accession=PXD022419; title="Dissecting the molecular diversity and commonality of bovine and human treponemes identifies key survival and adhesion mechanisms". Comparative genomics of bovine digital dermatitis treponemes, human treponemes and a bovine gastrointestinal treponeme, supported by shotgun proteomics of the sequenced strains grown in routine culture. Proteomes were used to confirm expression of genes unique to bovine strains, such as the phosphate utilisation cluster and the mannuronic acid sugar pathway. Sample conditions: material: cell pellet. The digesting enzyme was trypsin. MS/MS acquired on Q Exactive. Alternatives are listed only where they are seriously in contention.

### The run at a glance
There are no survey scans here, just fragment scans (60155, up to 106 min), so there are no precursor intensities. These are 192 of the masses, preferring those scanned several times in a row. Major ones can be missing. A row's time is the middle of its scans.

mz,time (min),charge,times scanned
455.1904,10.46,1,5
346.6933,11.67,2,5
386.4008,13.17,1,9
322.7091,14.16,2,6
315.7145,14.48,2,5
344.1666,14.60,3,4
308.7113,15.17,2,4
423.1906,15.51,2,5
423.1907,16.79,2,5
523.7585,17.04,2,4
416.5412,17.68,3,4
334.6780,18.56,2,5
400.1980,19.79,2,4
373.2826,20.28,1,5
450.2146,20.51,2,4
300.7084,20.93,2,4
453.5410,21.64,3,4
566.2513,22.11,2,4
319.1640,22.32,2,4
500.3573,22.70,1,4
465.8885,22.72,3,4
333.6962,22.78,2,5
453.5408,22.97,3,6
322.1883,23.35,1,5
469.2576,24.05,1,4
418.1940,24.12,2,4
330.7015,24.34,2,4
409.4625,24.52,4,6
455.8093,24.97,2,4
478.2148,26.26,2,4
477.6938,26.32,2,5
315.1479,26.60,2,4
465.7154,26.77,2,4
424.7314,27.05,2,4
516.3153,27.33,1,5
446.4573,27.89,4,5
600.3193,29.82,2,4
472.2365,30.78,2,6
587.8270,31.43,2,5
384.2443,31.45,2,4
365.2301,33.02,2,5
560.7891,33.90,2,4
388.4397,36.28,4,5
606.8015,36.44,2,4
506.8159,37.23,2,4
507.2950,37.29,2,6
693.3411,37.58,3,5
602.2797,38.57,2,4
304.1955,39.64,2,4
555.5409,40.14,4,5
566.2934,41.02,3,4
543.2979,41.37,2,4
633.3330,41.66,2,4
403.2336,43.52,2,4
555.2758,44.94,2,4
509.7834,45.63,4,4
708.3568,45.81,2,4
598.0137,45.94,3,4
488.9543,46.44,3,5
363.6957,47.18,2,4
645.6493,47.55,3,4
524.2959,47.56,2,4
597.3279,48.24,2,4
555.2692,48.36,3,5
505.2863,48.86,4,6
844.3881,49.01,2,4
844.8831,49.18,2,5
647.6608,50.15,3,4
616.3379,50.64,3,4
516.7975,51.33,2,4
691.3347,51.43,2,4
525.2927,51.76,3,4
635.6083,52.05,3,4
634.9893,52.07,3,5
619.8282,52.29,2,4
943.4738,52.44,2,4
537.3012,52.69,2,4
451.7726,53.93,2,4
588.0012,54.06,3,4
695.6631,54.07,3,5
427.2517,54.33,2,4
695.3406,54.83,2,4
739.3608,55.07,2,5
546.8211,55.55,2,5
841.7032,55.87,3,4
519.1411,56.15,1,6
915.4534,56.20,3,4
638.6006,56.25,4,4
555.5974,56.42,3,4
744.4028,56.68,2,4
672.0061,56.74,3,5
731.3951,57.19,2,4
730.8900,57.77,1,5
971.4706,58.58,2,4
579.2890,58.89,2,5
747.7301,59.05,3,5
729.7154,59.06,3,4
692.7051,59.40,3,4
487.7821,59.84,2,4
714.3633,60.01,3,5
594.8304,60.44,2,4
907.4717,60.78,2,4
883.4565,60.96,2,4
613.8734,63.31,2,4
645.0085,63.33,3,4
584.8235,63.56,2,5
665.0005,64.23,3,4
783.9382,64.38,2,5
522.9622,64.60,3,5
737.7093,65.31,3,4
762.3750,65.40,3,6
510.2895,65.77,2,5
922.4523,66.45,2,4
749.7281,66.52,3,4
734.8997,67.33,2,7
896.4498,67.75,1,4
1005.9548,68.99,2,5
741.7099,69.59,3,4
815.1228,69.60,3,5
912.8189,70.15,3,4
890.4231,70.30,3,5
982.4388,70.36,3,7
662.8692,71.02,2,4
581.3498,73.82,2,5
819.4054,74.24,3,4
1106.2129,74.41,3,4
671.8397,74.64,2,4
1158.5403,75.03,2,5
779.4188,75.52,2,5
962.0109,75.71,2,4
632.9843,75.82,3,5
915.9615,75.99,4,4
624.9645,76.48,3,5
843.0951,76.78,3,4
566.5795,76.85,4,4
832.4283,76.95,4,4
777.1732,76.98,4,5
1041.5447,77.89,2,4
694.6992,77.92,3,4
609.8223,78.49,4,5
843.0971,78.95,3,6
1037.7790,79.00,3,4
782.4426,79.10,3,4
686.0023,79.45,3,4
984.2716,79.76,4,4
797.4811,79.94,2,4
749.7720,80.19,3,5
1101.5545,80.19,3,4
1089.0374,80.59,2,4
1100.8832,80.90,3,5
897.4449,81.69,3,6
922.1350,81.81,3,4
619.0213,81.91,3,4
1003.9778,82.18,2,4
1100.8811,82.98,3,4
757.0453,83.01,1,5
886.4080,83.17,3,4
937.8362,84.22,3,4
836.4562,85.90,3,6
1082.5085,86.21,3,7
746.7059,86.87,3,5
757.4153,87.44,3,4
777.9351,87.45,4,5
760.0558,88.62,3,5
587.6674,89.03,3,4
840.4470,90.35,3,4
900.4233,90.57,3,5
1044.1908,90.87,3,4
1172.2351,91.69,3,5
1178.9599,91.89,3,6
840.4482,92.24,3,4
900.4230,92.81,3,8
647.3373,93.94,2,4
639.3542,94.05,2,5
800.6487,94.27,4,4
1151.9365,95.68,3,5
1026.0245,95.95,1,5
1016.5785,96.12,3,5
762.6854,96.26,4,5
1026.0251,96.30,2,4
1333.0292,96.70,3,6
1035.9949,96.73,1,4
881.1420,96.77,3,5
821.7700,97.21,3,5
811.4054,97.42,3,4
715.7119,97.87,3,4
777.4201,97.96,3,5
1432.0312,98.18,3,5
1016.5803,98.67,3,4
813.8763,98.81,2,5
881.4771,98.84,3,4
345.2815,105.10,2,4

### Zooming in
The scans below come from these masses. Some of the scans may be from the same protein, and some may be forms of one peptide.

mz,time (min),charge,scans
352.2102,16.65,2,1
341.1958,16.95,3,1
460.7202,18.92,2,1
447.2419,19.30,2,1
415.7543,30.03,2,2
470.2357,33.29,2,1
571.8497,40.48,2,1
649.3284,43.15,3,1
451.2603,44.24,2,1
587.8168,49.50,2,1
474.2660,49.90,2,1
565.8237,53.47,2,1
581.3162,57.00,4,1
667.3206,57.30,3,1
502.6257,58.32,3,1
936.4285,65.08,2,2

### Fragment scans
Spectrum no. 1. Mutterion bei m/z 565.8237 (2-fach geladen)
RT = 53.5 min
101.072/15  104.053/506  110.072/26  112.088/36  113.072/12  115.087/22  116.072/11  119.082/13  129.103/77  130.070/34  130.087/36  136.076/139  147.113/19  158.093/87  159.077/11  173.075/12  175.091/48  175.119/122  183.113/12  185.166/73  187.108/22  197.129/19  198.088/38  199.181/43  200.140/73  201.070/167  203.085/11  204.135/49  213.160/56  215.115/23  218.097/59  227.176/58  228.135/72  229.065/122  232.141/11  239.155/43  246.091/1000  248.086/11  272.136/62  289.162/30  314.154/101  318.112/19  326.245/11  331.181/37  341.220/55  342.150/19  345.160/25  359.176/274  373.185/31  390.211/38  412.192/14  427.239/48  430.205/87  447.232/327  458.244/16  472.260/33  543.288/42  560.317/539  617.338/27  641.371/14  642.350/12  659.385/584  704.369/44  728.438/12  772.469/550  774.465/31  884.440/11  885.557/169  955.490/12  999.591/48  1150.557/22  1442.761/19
Suggested sequence: MNILVIGTGGR (prob. 0.99)
Assignments:
mz,ion
104.053,imm M
112.088,imm R-NH3
158.093,y1-NH3
159.077,internal GT
175.119,y1
185.166,internal LV-CO
199.181,internal IL-CO
200.140,internal NI-CO
213.160,internal LV
215.115,y2-NH3
218.097,a2
227.176,internal IL
228.135,internal NI
229.065,b2-NH3
232.141,y2
246.091,b2
272.136,y3-NH3
289.162,y3
326.245,internal ILV
331.181,a3
341.220,internal NIL
342.150,b3-NH3
359.176,b3
373.185,y4-NH3
390.211,y4
430.205,y5-NH3
447.232,y5
472.260,b4
543.288,y6-NH3
560.317,y6
641.371,y7-H2O
659.385,y7
772.469,y8
885.557,y9
999.591,y10

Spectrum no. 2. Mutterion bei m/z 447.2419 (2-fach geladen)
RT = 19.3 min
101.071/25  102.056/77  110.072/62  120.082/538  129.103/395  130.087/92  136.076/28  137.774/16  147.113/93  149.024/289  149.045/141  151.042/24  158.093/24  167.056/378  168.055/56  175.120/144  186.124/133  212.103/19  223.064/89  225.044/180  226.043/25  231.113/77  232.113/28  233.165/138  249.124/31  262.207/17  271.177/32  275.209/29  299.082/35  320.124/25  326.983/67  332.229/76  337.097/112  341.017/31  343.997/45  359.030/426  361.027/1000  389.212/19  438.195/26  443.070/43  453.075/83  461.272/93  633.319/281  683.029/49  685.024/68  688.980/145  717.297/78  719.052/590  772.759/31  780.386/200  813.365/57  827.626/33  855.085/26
Suggested sequence: IFGDEGKK (prob. 0.95)
Assignments:
mz,ion
102.056,imm E
120.082,imm F
129.103,y1-H2O
130.087,y1-NH3
147.113,y1
233.165,a2
275.209,y2
320.124,internal FGD
332.229,y3
461.272,y4
633.319,y6
780.386,y7

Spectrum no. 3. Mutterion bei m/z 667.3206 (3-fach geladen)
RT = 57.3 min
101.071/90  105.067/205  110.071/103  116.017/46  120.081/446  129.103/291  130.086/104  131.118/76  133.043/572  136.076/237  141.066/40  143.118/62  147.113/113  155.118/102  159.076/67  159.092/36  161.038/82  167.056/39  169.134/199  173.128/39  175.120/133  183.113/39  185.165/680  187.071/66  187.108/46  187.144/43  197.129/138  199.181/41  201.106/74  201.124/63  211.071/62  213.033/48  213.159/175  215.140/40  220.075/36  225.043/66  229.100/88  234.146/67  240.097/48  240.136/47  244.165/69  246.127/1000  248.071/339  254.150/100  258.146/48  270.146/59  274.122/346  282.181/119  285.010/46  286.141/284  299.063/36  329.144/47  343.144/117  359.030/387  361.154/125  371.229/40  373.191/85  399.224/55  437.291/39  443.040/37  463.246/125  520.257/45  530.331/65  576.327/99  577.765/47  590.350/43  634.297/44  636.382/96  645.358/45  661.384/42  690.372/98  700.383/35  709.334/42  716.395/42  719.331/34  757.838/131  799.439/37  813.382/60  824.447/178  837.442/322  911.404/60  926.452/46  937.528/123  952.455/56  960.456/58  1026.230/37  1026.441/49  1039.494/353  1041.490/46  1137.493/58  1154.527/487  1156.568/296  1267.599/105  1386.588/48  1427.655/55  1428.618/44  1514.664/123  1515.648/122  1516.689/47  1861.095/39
Suggested sequence: VLC[Carbamidomethyl]ISC[Carbamidomethyl]IDSDFNLC[Carbamidomethyl]RK (prob. 0.99)
Assignments:
mz,ion
120.081,imm F
129.103,y1-H2O
130.086,y1-NH3
133.043,imm C(cam)
147.113,y1
185.165,a2
213.159,b2
343.144,internal C[Carbamidomethyl]IS-H2O
361.154,internal C[Carbamidomethyl]IS
373.191,b3
463.246,y3
520.257,y8^2
576.327,y4
577.765,y9^2
634.297,y10^2
690.372,y5
757.838,y12^2
837.442,y6
952.455,y7
1039.494,y8
1137.493,y9-NH3
1154.527,y9
1267.599,y10
1427.655,y11
1514.664,y12

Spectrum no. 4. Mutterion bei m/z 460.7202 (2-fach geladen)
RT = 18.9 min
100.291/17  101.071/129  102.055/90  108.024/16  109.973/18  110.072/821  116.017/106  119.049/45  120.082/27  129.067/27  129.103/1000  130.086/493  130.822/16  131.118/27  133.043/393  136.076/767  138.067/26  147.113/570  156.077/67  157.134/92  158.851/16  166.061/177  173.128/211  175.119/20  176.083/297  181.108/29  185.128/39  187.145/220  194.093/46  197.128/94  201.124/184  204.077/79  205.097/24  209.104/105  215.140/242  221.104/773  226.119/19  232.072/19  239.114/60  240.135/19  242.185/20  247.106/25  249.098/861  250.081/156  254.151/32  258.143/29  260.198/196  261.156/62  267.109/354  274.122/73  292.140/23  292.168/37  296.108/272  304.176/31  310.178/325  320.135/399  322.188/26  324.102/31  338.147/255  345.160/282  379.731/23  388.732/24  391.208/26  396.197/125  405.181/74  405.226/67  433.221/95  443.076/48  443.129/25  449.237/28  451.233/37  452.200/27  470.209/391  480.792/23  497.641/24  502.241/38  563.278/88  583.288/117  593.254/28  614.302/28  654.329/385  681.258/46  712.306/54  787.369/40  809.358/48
Suggested sequence: EHALC[Carbamidomethyl]YK (prob. 0.99)
Assignments:
mz,ion
102.055,a1
110.072,imm H
129.103,y1-H2O
130.086,y1-NH3
133.043,imm C(cam)
136.076,imm Y
147.113,y1
157.134,internal AL-CO
181.108,internal HA-CO
185.128,internal AL
209.104,internal HA
226.119,b4^2
239.114,a2
249.098,b2-H2O
267.109,b2
274.122,internal LC[Carbamidomethyl]
292.168,y2-H2O
296.108,internal C[Carbamidomethyl]Y-CO
310.178,y2
320.135,b3-H2O
322.188,internal HAL
324.102,internal C[Carbamidomethyl]Y
338.147,b3
345.160,internal ALC[Carbamidomethyl]
396.197,y6^2
433.221,b4-H2O
451.233,b4
452.200,y3-H2O
470.209,y3
583.288,y4
593.254,b5-H2O
654.329,y5

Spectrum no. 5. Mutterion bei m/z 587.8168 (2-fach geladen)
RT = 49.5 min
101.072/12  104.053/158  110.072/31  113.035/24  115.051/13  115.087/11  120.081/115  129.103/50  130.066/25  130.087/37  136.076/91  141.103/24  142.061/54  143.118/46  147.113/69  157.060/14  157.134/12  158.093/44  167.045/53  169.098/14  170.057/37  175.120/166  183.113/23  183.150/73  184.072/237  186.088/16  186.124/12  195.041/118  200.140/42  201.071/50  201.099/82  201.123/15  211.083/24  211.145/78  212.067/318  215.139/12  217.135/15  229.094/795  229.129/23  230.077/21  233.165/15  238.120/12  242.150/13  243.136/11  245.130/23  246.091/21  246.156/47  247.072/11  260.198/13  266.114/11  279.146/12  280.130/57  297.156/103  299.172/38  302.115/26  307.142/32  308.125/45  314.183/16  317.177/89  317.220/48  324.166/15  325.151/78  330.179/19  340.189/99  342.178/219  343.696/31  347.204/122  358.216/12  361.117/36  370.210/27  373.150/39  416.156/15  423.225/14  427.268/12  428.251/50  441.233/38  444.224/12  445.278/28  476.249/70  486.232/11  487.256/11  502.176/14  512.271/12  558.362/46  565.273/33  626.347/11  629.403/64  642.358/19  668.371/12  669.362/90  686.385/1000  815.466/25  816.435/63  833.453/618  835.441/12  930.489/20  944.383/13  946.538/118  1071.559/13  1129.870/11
Suggested sequence: NNIFPLETAR (prob. 0.99)
Assignments:
mz,ion
120.081,imm F
158.093,y1-NH3
175.120,y1
183.150,internal PL-CO
201.099,a2
211.083,b2-H2O
211.145,internal PL
212.067,b2-NH3
215.139,internal LE-CO
217.135,internal FP-CO
229.094,b2
229.129,y2-NH3
243.136,internal LE
245.130,internal FP
246.156,y2
314.183,a3
324.166,b3-H2O
325.151,b3-NH3
330.179,y3-NH3
340.189,internal PLE
342.178,b3
343.696,y6^2
347.204,y3
358.216,internal IFP
441.233,internal PLET
476.249,y4
487.256,internal FPLE
512.271,internal PLETA
668.371,y6-H2O
669.362,y6-NH3
686.385,y6
833.453,y7
946.538,y8
Looks chimeric with: MNDWAIQGIK (2+, m/z 588.30): y1 147.113, b2 246.091, y2 260.198, y3 317.220, b3 361.117, y4 445.278, y5 558.362, y6 629.403

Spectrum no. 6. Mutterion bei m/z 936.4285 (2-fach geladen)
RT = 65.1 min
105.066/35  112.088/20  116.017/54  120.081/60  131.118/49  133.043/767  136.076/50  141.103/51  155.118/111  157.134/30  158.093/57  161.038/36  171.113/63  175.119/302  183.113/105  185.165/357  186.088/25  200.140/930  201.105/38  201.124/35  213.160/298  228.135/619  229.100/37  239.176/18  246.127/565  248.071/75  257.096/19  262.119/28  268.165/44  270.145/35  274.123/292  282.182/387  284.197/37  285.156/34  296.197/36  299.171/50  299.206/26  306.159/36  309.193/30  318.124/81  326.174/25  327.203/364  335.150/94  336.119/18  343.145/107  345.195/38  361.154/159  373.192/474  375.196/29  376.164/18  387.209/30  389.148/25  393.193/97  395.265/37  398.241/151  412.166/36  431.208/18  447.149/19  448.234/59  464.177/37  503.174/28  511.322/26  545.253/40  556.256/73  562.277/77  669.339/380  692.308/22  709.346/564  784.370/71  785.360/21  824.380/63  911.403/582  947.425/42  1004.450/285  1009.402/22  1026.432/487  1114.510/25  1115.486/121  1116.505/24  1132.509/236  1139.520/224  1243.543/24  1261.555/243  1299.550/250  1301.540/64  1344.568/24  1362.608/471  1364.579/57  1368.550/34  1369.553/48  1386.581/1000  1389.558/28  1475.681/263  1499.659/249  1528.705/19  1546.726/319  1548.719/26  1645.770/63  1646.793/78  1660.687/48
Compared with scan 3, the neutral mass is about 128.10 Da lighter. Shared peaks include that scan's b2 and b3. Moved by the same mass: that scan's y3 to 335.150 (y2 here), y4 to 448.234 (y3 here), y5 to 562.277 (y4 here), y6 to 709.346 (y5 here), y8 to 911.403 (y7 here).
Suggested sequence: VLC[Carbamidomethyl]ISC[Carbamidomethyl]IDSDFNLC[Carbamidomethyl]R (prob. 0.99)
Assignments:
mz,ion
112.088,imm R-NH3
120.081,imm F
133.043,imm C(cam)
158.093,y1-NH3
175.119,y1
185.165,a2
213.160,b2
318.124,y2-NH3
335.150,y2
343.145,internal C[Carbamidomethyl]IS-H2O
345.195,a3
361.154,internal C[Carbamidomethyl]IS
373.192,b3
387.209,internal LC[Carbamidomethyl]I
389.148,internal C[Carbamidomethyl]ID
431.208,y3-NH3
448.234,y3
464.177,internal SDFN
545.253,y4-NH3
562.277,y4
709.346,y5
824.380,y6
911.403,y7
1009.402,y8-NH3
1026.432,y8
1139.520,y9
1299.550,y10
1369.553,y11-NH3
1386.581,y11
1499.659,y12

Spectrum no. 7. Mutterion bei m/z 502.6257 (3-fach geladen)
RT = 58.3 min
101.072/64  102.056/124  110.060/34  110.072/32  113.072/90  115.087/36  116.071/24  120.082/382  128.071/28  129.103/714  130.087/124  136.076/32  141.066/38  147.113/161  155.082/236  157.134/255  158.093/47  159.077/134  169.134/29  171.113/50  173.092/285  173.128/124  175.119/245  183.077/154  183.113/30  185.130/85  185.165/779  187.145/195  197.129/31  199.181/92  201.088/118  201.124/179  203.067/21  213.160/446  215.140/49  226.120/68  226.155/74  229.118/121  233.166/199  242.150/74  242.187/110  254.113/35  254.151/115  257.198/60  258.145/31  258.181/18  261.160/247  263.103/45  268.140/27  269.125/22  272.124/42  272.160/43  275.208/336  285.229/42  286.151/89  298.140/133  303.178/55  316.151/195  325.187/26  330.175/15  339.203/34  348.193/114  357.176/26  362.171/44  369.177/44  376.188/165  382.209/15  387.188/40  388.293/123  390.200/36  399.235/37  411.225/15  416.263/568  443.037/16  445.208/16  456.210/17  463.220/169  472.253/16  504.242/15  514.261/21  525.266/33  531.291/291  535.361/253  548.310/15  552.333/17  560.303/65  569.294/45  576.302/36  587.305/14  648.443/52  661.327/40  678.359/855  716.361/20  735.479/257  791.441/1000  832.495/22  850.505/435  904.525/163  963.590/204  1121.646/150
Suggested sequence: EAALGTLDSIFIKK (prob. 0.99)
Assignments:
mz,ion
102.056,a1
120.082,imm F
129.103,y1-H2O
130.087,y1-NH3
147.113,y1
173.092,a2
183.077,b2-H2O
201.088,b2
242.150,internal ALG
254.113,b3-H2O
254.151,internal LGT-H2O
257.198,y2-H2O
258.181,y2-NH3
272.124,b3
272.160,internal LGT
275.208,y2
298.140,internal LDS-H2O
316.151,internal LDS
348.193,internal SIF
387.188,internal GTLD
388.293,y3
463.220,internal DSIF
525.266,b6-H2O
535.361,y4
552.333,y10-H2O^2
648.443,y5
735.479,y6
832.495,y7-H2O
850.505,y7
963.590,y8
Looks chimeric with: VLIFDLQR (2+, m/z 502.30): y1 175.119, b2 213.160, y2 303.178, y3 416.263, y4 531.291, y5 678.359, y6 791.441, y7 904.525

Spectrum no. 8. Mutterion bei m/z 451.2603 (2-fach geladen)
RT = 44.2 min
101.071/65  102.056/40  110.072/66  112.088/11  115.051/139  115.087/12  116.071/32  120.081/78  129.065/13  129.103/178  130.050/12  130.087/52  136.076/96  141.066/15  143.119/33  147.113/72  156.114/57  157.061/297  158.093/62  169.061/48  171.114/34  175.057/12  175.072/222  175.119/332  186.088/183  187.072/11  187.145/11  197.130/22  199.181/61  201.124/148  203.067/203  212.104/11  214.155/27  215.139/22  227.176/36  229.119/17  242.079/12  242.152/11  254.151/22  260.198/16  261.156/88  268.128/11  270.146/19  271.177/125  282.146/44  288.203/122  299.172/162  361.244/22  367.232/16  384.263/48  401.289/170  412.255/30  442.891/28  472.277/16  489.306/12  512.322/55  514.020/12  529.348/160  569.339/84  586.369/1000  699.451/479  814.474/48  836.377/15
Suggested sequence: SDLGQILR (prob. 0.99)
Assignments:
mz,ion
101.071,imm Q
112.088,imm R-NH3
143.119,internal LG-CO
158.093,y1-NH3
171.114,internal LG
175.072,a2
175.119,y1
186.088,internal GQ
199.181,internal IL-CO
201.124,internal DL-CO
203.067,b2
214.155,internal QI-CO
227.176,internal IL
229.119,internal DL
242.152,internal QI
271.177,y2-NH3
288.203,y2
299.172,internal LGQ
384.263,y3-NH3
401.289,y3
412.255,internal LGQI
512.322,y4-NH3
529.348,y4
569.339,y5-NH3
586.369,y5
699.451,y6
814.474,y7

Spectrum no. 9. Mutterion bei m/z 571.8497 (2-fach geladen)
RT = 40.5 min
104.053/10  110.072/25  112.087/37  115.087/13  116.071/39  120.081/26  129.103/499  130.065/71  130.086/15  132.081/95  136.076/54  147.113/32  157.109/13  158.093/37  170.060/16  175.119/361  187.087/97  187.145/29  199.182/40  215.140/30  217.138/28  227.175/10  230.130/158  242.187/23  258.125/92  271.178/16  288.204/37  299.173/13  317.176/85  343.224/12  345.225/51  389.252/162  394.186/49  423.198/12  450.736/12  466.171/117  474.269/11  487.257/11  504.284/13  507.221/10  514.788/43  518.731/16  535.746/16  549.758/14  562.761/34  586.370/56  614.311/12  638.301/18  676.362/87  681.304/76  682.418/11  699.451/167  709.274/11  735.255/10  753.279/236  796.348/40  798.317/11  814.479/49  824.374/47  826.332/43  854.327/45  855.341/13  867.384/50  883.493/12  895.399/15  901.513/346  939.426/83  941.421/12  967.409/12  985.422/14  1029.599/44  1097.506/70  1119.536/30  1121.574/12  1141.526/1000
Relative to scan 8, this peptide measures about 241.18 Da heavier. The peaks in common include that scan's y1, y2, y5, y6 and y7.
Suggested sequence: LKSDLGQILR (prob. 0.99)
Assignments:
mz,ion
112.087,imm R-NH3
157.109,y1-H2O
158.093,y1-NH3
175.119,y1
242.187,b2
271.178,y2-NH3
288.204,y2
299.173,internal LGQ
586.370,y5
699.451,y6
814.479,y7
883.493,y8-H2O
901.513,y8
1029.599,y9

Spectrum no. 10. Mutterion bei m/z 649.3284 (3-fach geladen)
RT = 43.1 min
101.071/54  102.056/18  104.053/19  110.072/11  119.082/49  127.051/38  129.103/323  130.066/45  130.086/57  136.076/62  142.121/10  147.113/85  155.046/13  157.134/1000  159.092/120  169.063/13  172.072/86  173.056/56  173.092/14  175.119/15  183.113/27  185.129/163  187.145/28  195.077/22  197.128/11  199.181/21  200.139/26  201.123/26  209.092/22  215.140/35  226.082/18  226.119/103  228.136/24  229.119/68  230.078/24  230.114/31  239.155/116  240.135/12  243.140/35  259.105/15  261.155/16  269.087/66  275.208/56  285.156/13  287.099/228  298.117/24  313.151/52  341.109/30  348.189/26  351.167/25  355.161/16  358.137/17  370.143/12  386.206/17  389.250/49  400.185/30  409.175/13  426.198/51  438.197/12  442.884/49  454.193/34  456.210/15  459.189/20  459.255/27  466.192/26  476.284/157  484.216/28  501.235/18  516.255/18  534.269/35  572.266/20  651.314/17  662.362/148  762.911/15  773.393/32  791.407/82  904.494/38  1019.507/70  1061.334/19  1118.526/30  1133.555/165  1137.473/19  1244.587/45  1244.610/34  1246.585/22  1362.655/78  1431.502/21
Suggested sequence: AIDGNLTQNDLEWSNKK (prob. 0.99)
Assignments:
mz,ion
101.071,imm Q
102.056,imm E
129.103,y1-H2O
130.086,y1-NH3
147.113,y1
157.134,a2
159.092,imm W
172.072,internal GN
173.056,internal DG
185.129,b2
187.145,internal LT-CO
197.128,internal LT-H2O
200.139,internal NL-CO
201.123,internal ID-CO
215.140,internal LT
228.136,internal NL
229.119,internal ID
230.078,internal ND
230.114,internal TQ
275.208,y2
285.156,internal GNL
287.099,internal DGN
358.137,internal QND
386.206,internal GNLT
389.250,y3
400.185,internal IDGN
454.193,b5-NH3
459.255,y4-NH3
476.284,y4
516.255,internal WSNK
662.362,y5
773.393,y6-H2O
791.407,y6
904.494,y7
1019.507,y8
1133.555,y9
1244.587,y10-NH3
1362.655,y11

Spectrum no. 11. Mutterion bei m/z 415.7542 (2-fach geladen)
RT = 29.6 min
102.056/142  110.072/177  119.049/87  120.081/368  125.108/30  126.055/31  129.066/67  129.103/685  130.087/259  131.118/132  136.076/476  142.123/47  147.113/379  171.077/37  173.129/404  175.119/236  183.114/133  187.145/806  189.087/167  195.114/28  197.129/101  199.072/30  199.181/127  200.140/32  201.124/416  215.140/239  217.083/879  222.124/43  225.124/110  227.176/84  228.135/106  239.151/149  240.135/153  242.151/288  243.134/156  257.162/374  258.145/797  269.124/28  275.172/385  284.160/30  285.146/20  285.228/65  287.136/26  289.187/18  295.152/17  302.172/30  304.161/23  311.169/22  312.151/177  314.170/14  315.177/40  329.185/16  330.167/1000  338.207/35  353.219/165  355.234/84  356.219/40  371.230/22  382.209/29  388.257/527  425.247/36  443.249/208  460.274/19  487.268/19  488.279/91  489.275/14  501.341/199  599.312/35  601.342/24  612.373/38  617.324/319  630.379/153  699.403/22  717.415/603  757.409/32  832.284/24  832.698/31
Suggested sequence: ISEILQK (prob. 0.99)
Assignments:
mz,ion
102.056,imm E
129.103,y1-H2O
130.087,y1-NH3
147.113,y1
173.129,a2
183.114,b2-H2O
189.087,internal SE-CO
199.072,internal SE-H2O
199.181,internal IL-CO
201.124,b2
215.140,internal EI-CO
217.083,internal SE
225.124,internal EI-H2O
227.176,internal IL
242.151,internal LQ
243.134,internal EI
257.162,y2-H2O
258.145,y2-NH3
275.172,y2
302.172,a3
330.167,b3
338.207,internal EIL-H2O
355.234,internal ILQ
356.219,internal EIL
371.230,y3-NH3
388.257,y3
443.249,b4
501.341,y4
612.373,y5-H2O
630.379,y5
699.403,y6-H2O
717.415,y6

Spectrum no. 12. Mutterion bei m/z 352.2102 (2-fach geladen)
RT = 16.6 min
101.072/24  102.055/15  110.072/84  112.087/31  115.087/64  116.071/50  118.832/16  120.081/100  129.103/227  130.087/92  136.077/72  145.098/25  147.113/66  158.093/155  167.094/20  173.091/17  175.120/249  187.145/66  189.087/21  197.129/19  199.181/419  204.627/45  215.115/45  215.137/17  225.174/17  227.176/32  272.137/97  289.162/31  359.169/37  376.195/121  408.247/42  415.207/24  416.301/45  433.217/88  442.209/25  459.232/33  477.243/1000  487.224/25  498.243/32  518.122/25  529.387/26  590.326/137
Suggested sequence: IITSGGR (prob. 0.98)
Assignments:
mz,ion
112.087,imm R-NH3
158.093,y1-NH3
175.120,y1
189.087,internal TS
199.181,a2
215.115,y2-NH3
227.176,b2
272.137,y3-NH3
289.162,y3
359.169,y4-NH3
376.195,y4
459.232,y5-H2O
477.243,y5
590.326,y6

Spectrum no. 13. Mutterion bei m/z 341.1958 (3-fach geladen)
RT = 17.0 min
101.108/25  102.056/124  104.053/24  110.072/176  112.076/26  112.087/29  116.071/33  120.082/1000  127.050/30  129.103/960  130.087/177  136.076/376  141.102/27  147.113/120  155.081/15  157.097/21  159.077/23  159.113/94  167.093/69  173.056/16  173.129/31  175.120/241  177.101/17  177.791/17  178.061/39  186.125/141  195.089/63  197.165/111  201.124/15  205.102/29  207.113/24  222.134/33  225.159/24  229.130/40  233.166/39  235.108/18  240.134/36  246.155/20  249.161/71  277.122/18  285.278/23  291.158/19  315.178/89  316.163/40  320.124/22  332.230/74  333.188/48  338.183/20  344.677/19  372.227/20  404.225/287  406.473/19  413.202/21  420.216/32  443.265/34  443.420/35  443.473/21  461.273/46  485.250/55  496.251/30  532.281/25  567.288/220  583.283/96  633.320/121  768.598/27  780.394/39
Relative to scan 2, the neutral mass is about 128.10 Da heavier. The peaks in common include that scan's y1, y3, y4, y6 and y7.
Suggested sequence: KIFGDEGKK (prob. 0.98)
Assignments:
mz,ion
101.108,a1
102.056,imm E
120.082,imm F
129.103,y1-H2O
130.087,y1-NH3
147.113,y1
186.125,b3-H2O^2
222.134,y4-H2O^2
225.159,b2-NH3
320.124,internal FGD
332.230,y3
372.227,b3-NH3
443.265,y4-H2O
461.273,y4
633.320,y6
780.394,y7

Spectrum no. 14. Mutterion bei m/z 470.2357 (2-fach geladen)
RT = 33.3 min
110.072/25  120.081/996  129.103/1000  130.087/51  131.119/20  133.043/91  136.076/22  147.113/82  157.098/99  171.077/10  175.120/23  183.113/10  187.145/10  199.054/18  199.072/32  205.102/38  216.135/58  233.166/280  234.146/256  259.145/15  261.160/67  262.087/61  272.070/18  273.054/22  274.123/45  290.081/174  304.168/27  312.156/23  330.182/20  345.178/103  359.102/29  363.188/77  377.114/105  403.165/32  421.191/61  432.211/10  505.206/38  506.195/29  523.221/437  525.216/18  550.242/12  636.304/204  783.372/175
Suggested sequence: GVFIC[Carbamidomethyl]ESK (prob. 0.99)
Assignments:
mz,ion
120.081,imm F
129.103,a2
130.087,y1-NH3
133.043,imm C(cam)
147.113,y1
157.098,b2
216.135,y2-H2O
233.166,internal FI-CO
234.146,y2
261.160,internal FI
262.087,internal C[Carbamidomethyl]E-CO
272.070,internal C[Carbamidomethyl]E-H2O
274.123,internal IC[Carbamidomethyl]
290.081,internal C[Carbamidomethyl]E
304.168,b3
345.178,y3-H2O
359.102,internal C[Carbamidomethyl]ES-H2O
363.188,y3
377.114,internal C[Carbamidomethyl]ES
403.165,internal IC[Carbamidomethyl]E
421.191,internal FIC[Carbamidomethyl]
505.206,y4-H2O
506.195,y4-NH3
523.221,y4
636.304,y5
783.372,y6

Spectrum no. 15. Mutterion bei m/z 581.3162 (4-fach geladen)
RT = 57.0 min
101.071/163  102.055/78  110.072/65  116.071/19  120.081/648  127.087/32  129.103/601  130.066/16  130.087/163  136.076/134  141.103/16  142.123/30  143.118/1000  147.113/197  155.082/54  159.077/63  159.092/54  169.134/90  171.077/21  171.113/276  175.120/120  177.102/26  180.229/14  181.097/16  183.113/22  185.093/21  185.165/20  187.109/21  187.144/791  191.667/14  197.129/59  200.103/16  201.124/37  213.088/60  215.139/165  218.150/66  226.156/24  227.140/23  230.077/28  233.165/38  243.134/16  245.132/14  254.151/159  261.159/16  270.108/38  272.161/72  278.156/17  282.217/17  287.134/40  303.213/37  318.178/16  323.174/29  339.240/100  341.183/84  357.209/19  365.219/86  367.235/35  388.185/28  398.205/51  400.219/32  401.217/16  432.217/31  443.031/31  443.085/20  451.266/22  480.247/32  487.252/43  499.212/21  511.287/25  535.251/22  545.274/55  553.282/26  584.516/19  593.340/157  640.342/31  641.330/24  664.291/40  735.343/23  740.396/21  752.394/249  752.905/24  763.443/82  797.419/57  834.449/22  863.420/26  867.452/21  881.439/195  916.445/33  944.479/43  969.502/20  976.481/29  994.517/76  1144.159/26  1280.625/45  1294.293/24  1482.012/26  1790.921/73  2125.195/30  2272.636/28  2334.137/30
Suggested sequence: GLTIFGPDKISAQLEGSKDFAK (prob. 0.99)
Assignments:
mz,ion
101.071,imm Q
102.055,imm E
120.081,imm F
127.087,internal GP-CO
129.103,y1-H2O
130.087,y1-NH3
143.118,a2
147.113,y1
155.082,internal GP
159.077,internal SA
171.113,b2
183.113,y3^2
185.093,internal PD-CO
187.144,internal LT-CO
197.129,internal LT-H2O
200.103,internal AQ
201.124,y2-NH3
213.088,internal PD
215.139,internal LT
218.150,y2
233.165,internal IF-CO
243.134,internal LE
254.151,b3-H2O
261.159,internal IF
270.108,internal GPD
272.161,b3
287.134,internal SAQ
341.183,internal PDK
365.219,y3
367.235,b4-H2O
388.185,internal GSKD
398.205,internal GPDK
400.219,internal ISAQ
432.217,y8-H2O^2
480.247,y4
553.282,y10-NH3^2
752.394,y7
752.905,y14-NH3^2
863.420,y8-H2O
867.452,y16^2
881.439,y8
969.502,y18^2
994.517,y9
1790.921,y17

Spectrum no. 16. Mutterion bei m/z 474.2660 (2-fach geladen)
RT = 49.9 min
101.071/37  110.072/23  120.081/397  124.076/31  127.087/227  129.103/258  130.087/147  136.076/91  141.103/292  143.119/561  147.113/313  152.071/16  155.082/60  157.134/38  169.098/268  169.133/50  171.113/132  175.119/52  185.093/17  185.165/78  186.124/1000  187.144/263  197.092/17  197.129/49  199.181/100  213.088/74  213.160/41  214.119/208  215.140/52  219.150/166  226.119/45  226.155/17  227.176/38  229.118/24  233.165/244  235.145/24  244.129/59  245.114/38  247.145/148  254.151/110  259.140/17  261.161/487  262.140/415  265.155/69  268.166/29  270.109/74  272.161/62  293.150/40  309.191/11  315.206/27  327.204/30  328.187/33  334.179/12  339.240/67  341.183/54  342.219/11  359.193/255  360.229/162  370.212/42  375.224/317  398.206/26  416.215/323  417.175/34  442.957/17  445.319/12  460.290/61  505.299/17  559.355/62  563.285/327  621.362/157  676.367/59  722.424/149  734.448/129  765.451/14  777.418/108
Relative to scan 15, the neutral mass is about 1374.72 Da lighter. Recurring here: scan 15's b2, b3 and y1.
Suggested sequence: GLTIFGPDK (prob. 0.99)
Assignments:
mz,ion
120.081,imm F
129.103,y1-H2O
130.087,y1-NH3
143.119,a2
147.113,y1
171.113,b2
244.129,y2-H2O
245.114,y2-NH3
254.151,b3-H2O
262.140,y2
270.109,internal GPD
272.161,b3
341.183,y3-H2O
359.193,y3
398.206,y4-H2O
416.215,y4
417.175,internal FGPD
563.285,y5
676.367,y6
777.418,y7
Looks chimeric with: NVIFVIDK (2+, m/z 474.28): b2 214.119, b3 327.204, y3 375.224, y5 621.362, y6 734.448

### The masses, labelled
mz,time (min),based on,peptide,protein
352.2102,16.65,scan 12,IITSGGR,purD
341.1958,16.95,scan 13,KIFGDEGKK,purD
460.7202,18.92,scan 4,EHALC[Carbamidomethyl]YK,purD
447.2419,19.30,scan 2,IFGDEGKK,purD
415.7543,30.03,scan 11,ISEILQK,purD
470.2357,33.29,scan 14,GVFIC[Carbamidomethyl]ESK,purD
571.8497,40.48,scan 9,LKSDLGQILR,purD
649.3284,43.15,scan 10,AIDGNLTQNDLEWSNKK,purD
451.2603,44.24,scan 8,SDLGQILR,purD
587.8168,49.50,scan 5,NNIFPLETAR,purD
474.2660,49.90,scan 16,GLTIFGPDK,purD
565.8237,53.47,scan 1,MNILVIGTGGR,purD
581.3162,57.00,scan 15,GLTIFGPDKISAQLEGSKDFAK,purD
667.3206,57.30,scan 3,VLC[Carbamidomethyl]ISC[Carbamidomethyl]IDSDFNLC[Carbamidomethyl]RK,purD
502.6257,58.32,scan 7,EAALGTLDSIFIKK,purD
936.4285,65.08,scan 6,VLC[Carbamidomethyl]ISC[Carbamidomethyl]IDSDFNLC[Carbamidomethyl]R,purD

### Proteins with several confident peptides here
- Scans 1, 2, 3, 4, 5, 6, 7, 8, 9, 10, 11, 12, 13, 14, 15 and 16: 16 peptides of Phosphoribosylamine--glycine ligase (purD, A0A0B7GZP3, Treponema phagedenis). These scans cover residues 1-18, 86-107, 152-181, 202-211, 245-251, 299-308, 310-326 and 371-393 of its 416 residues.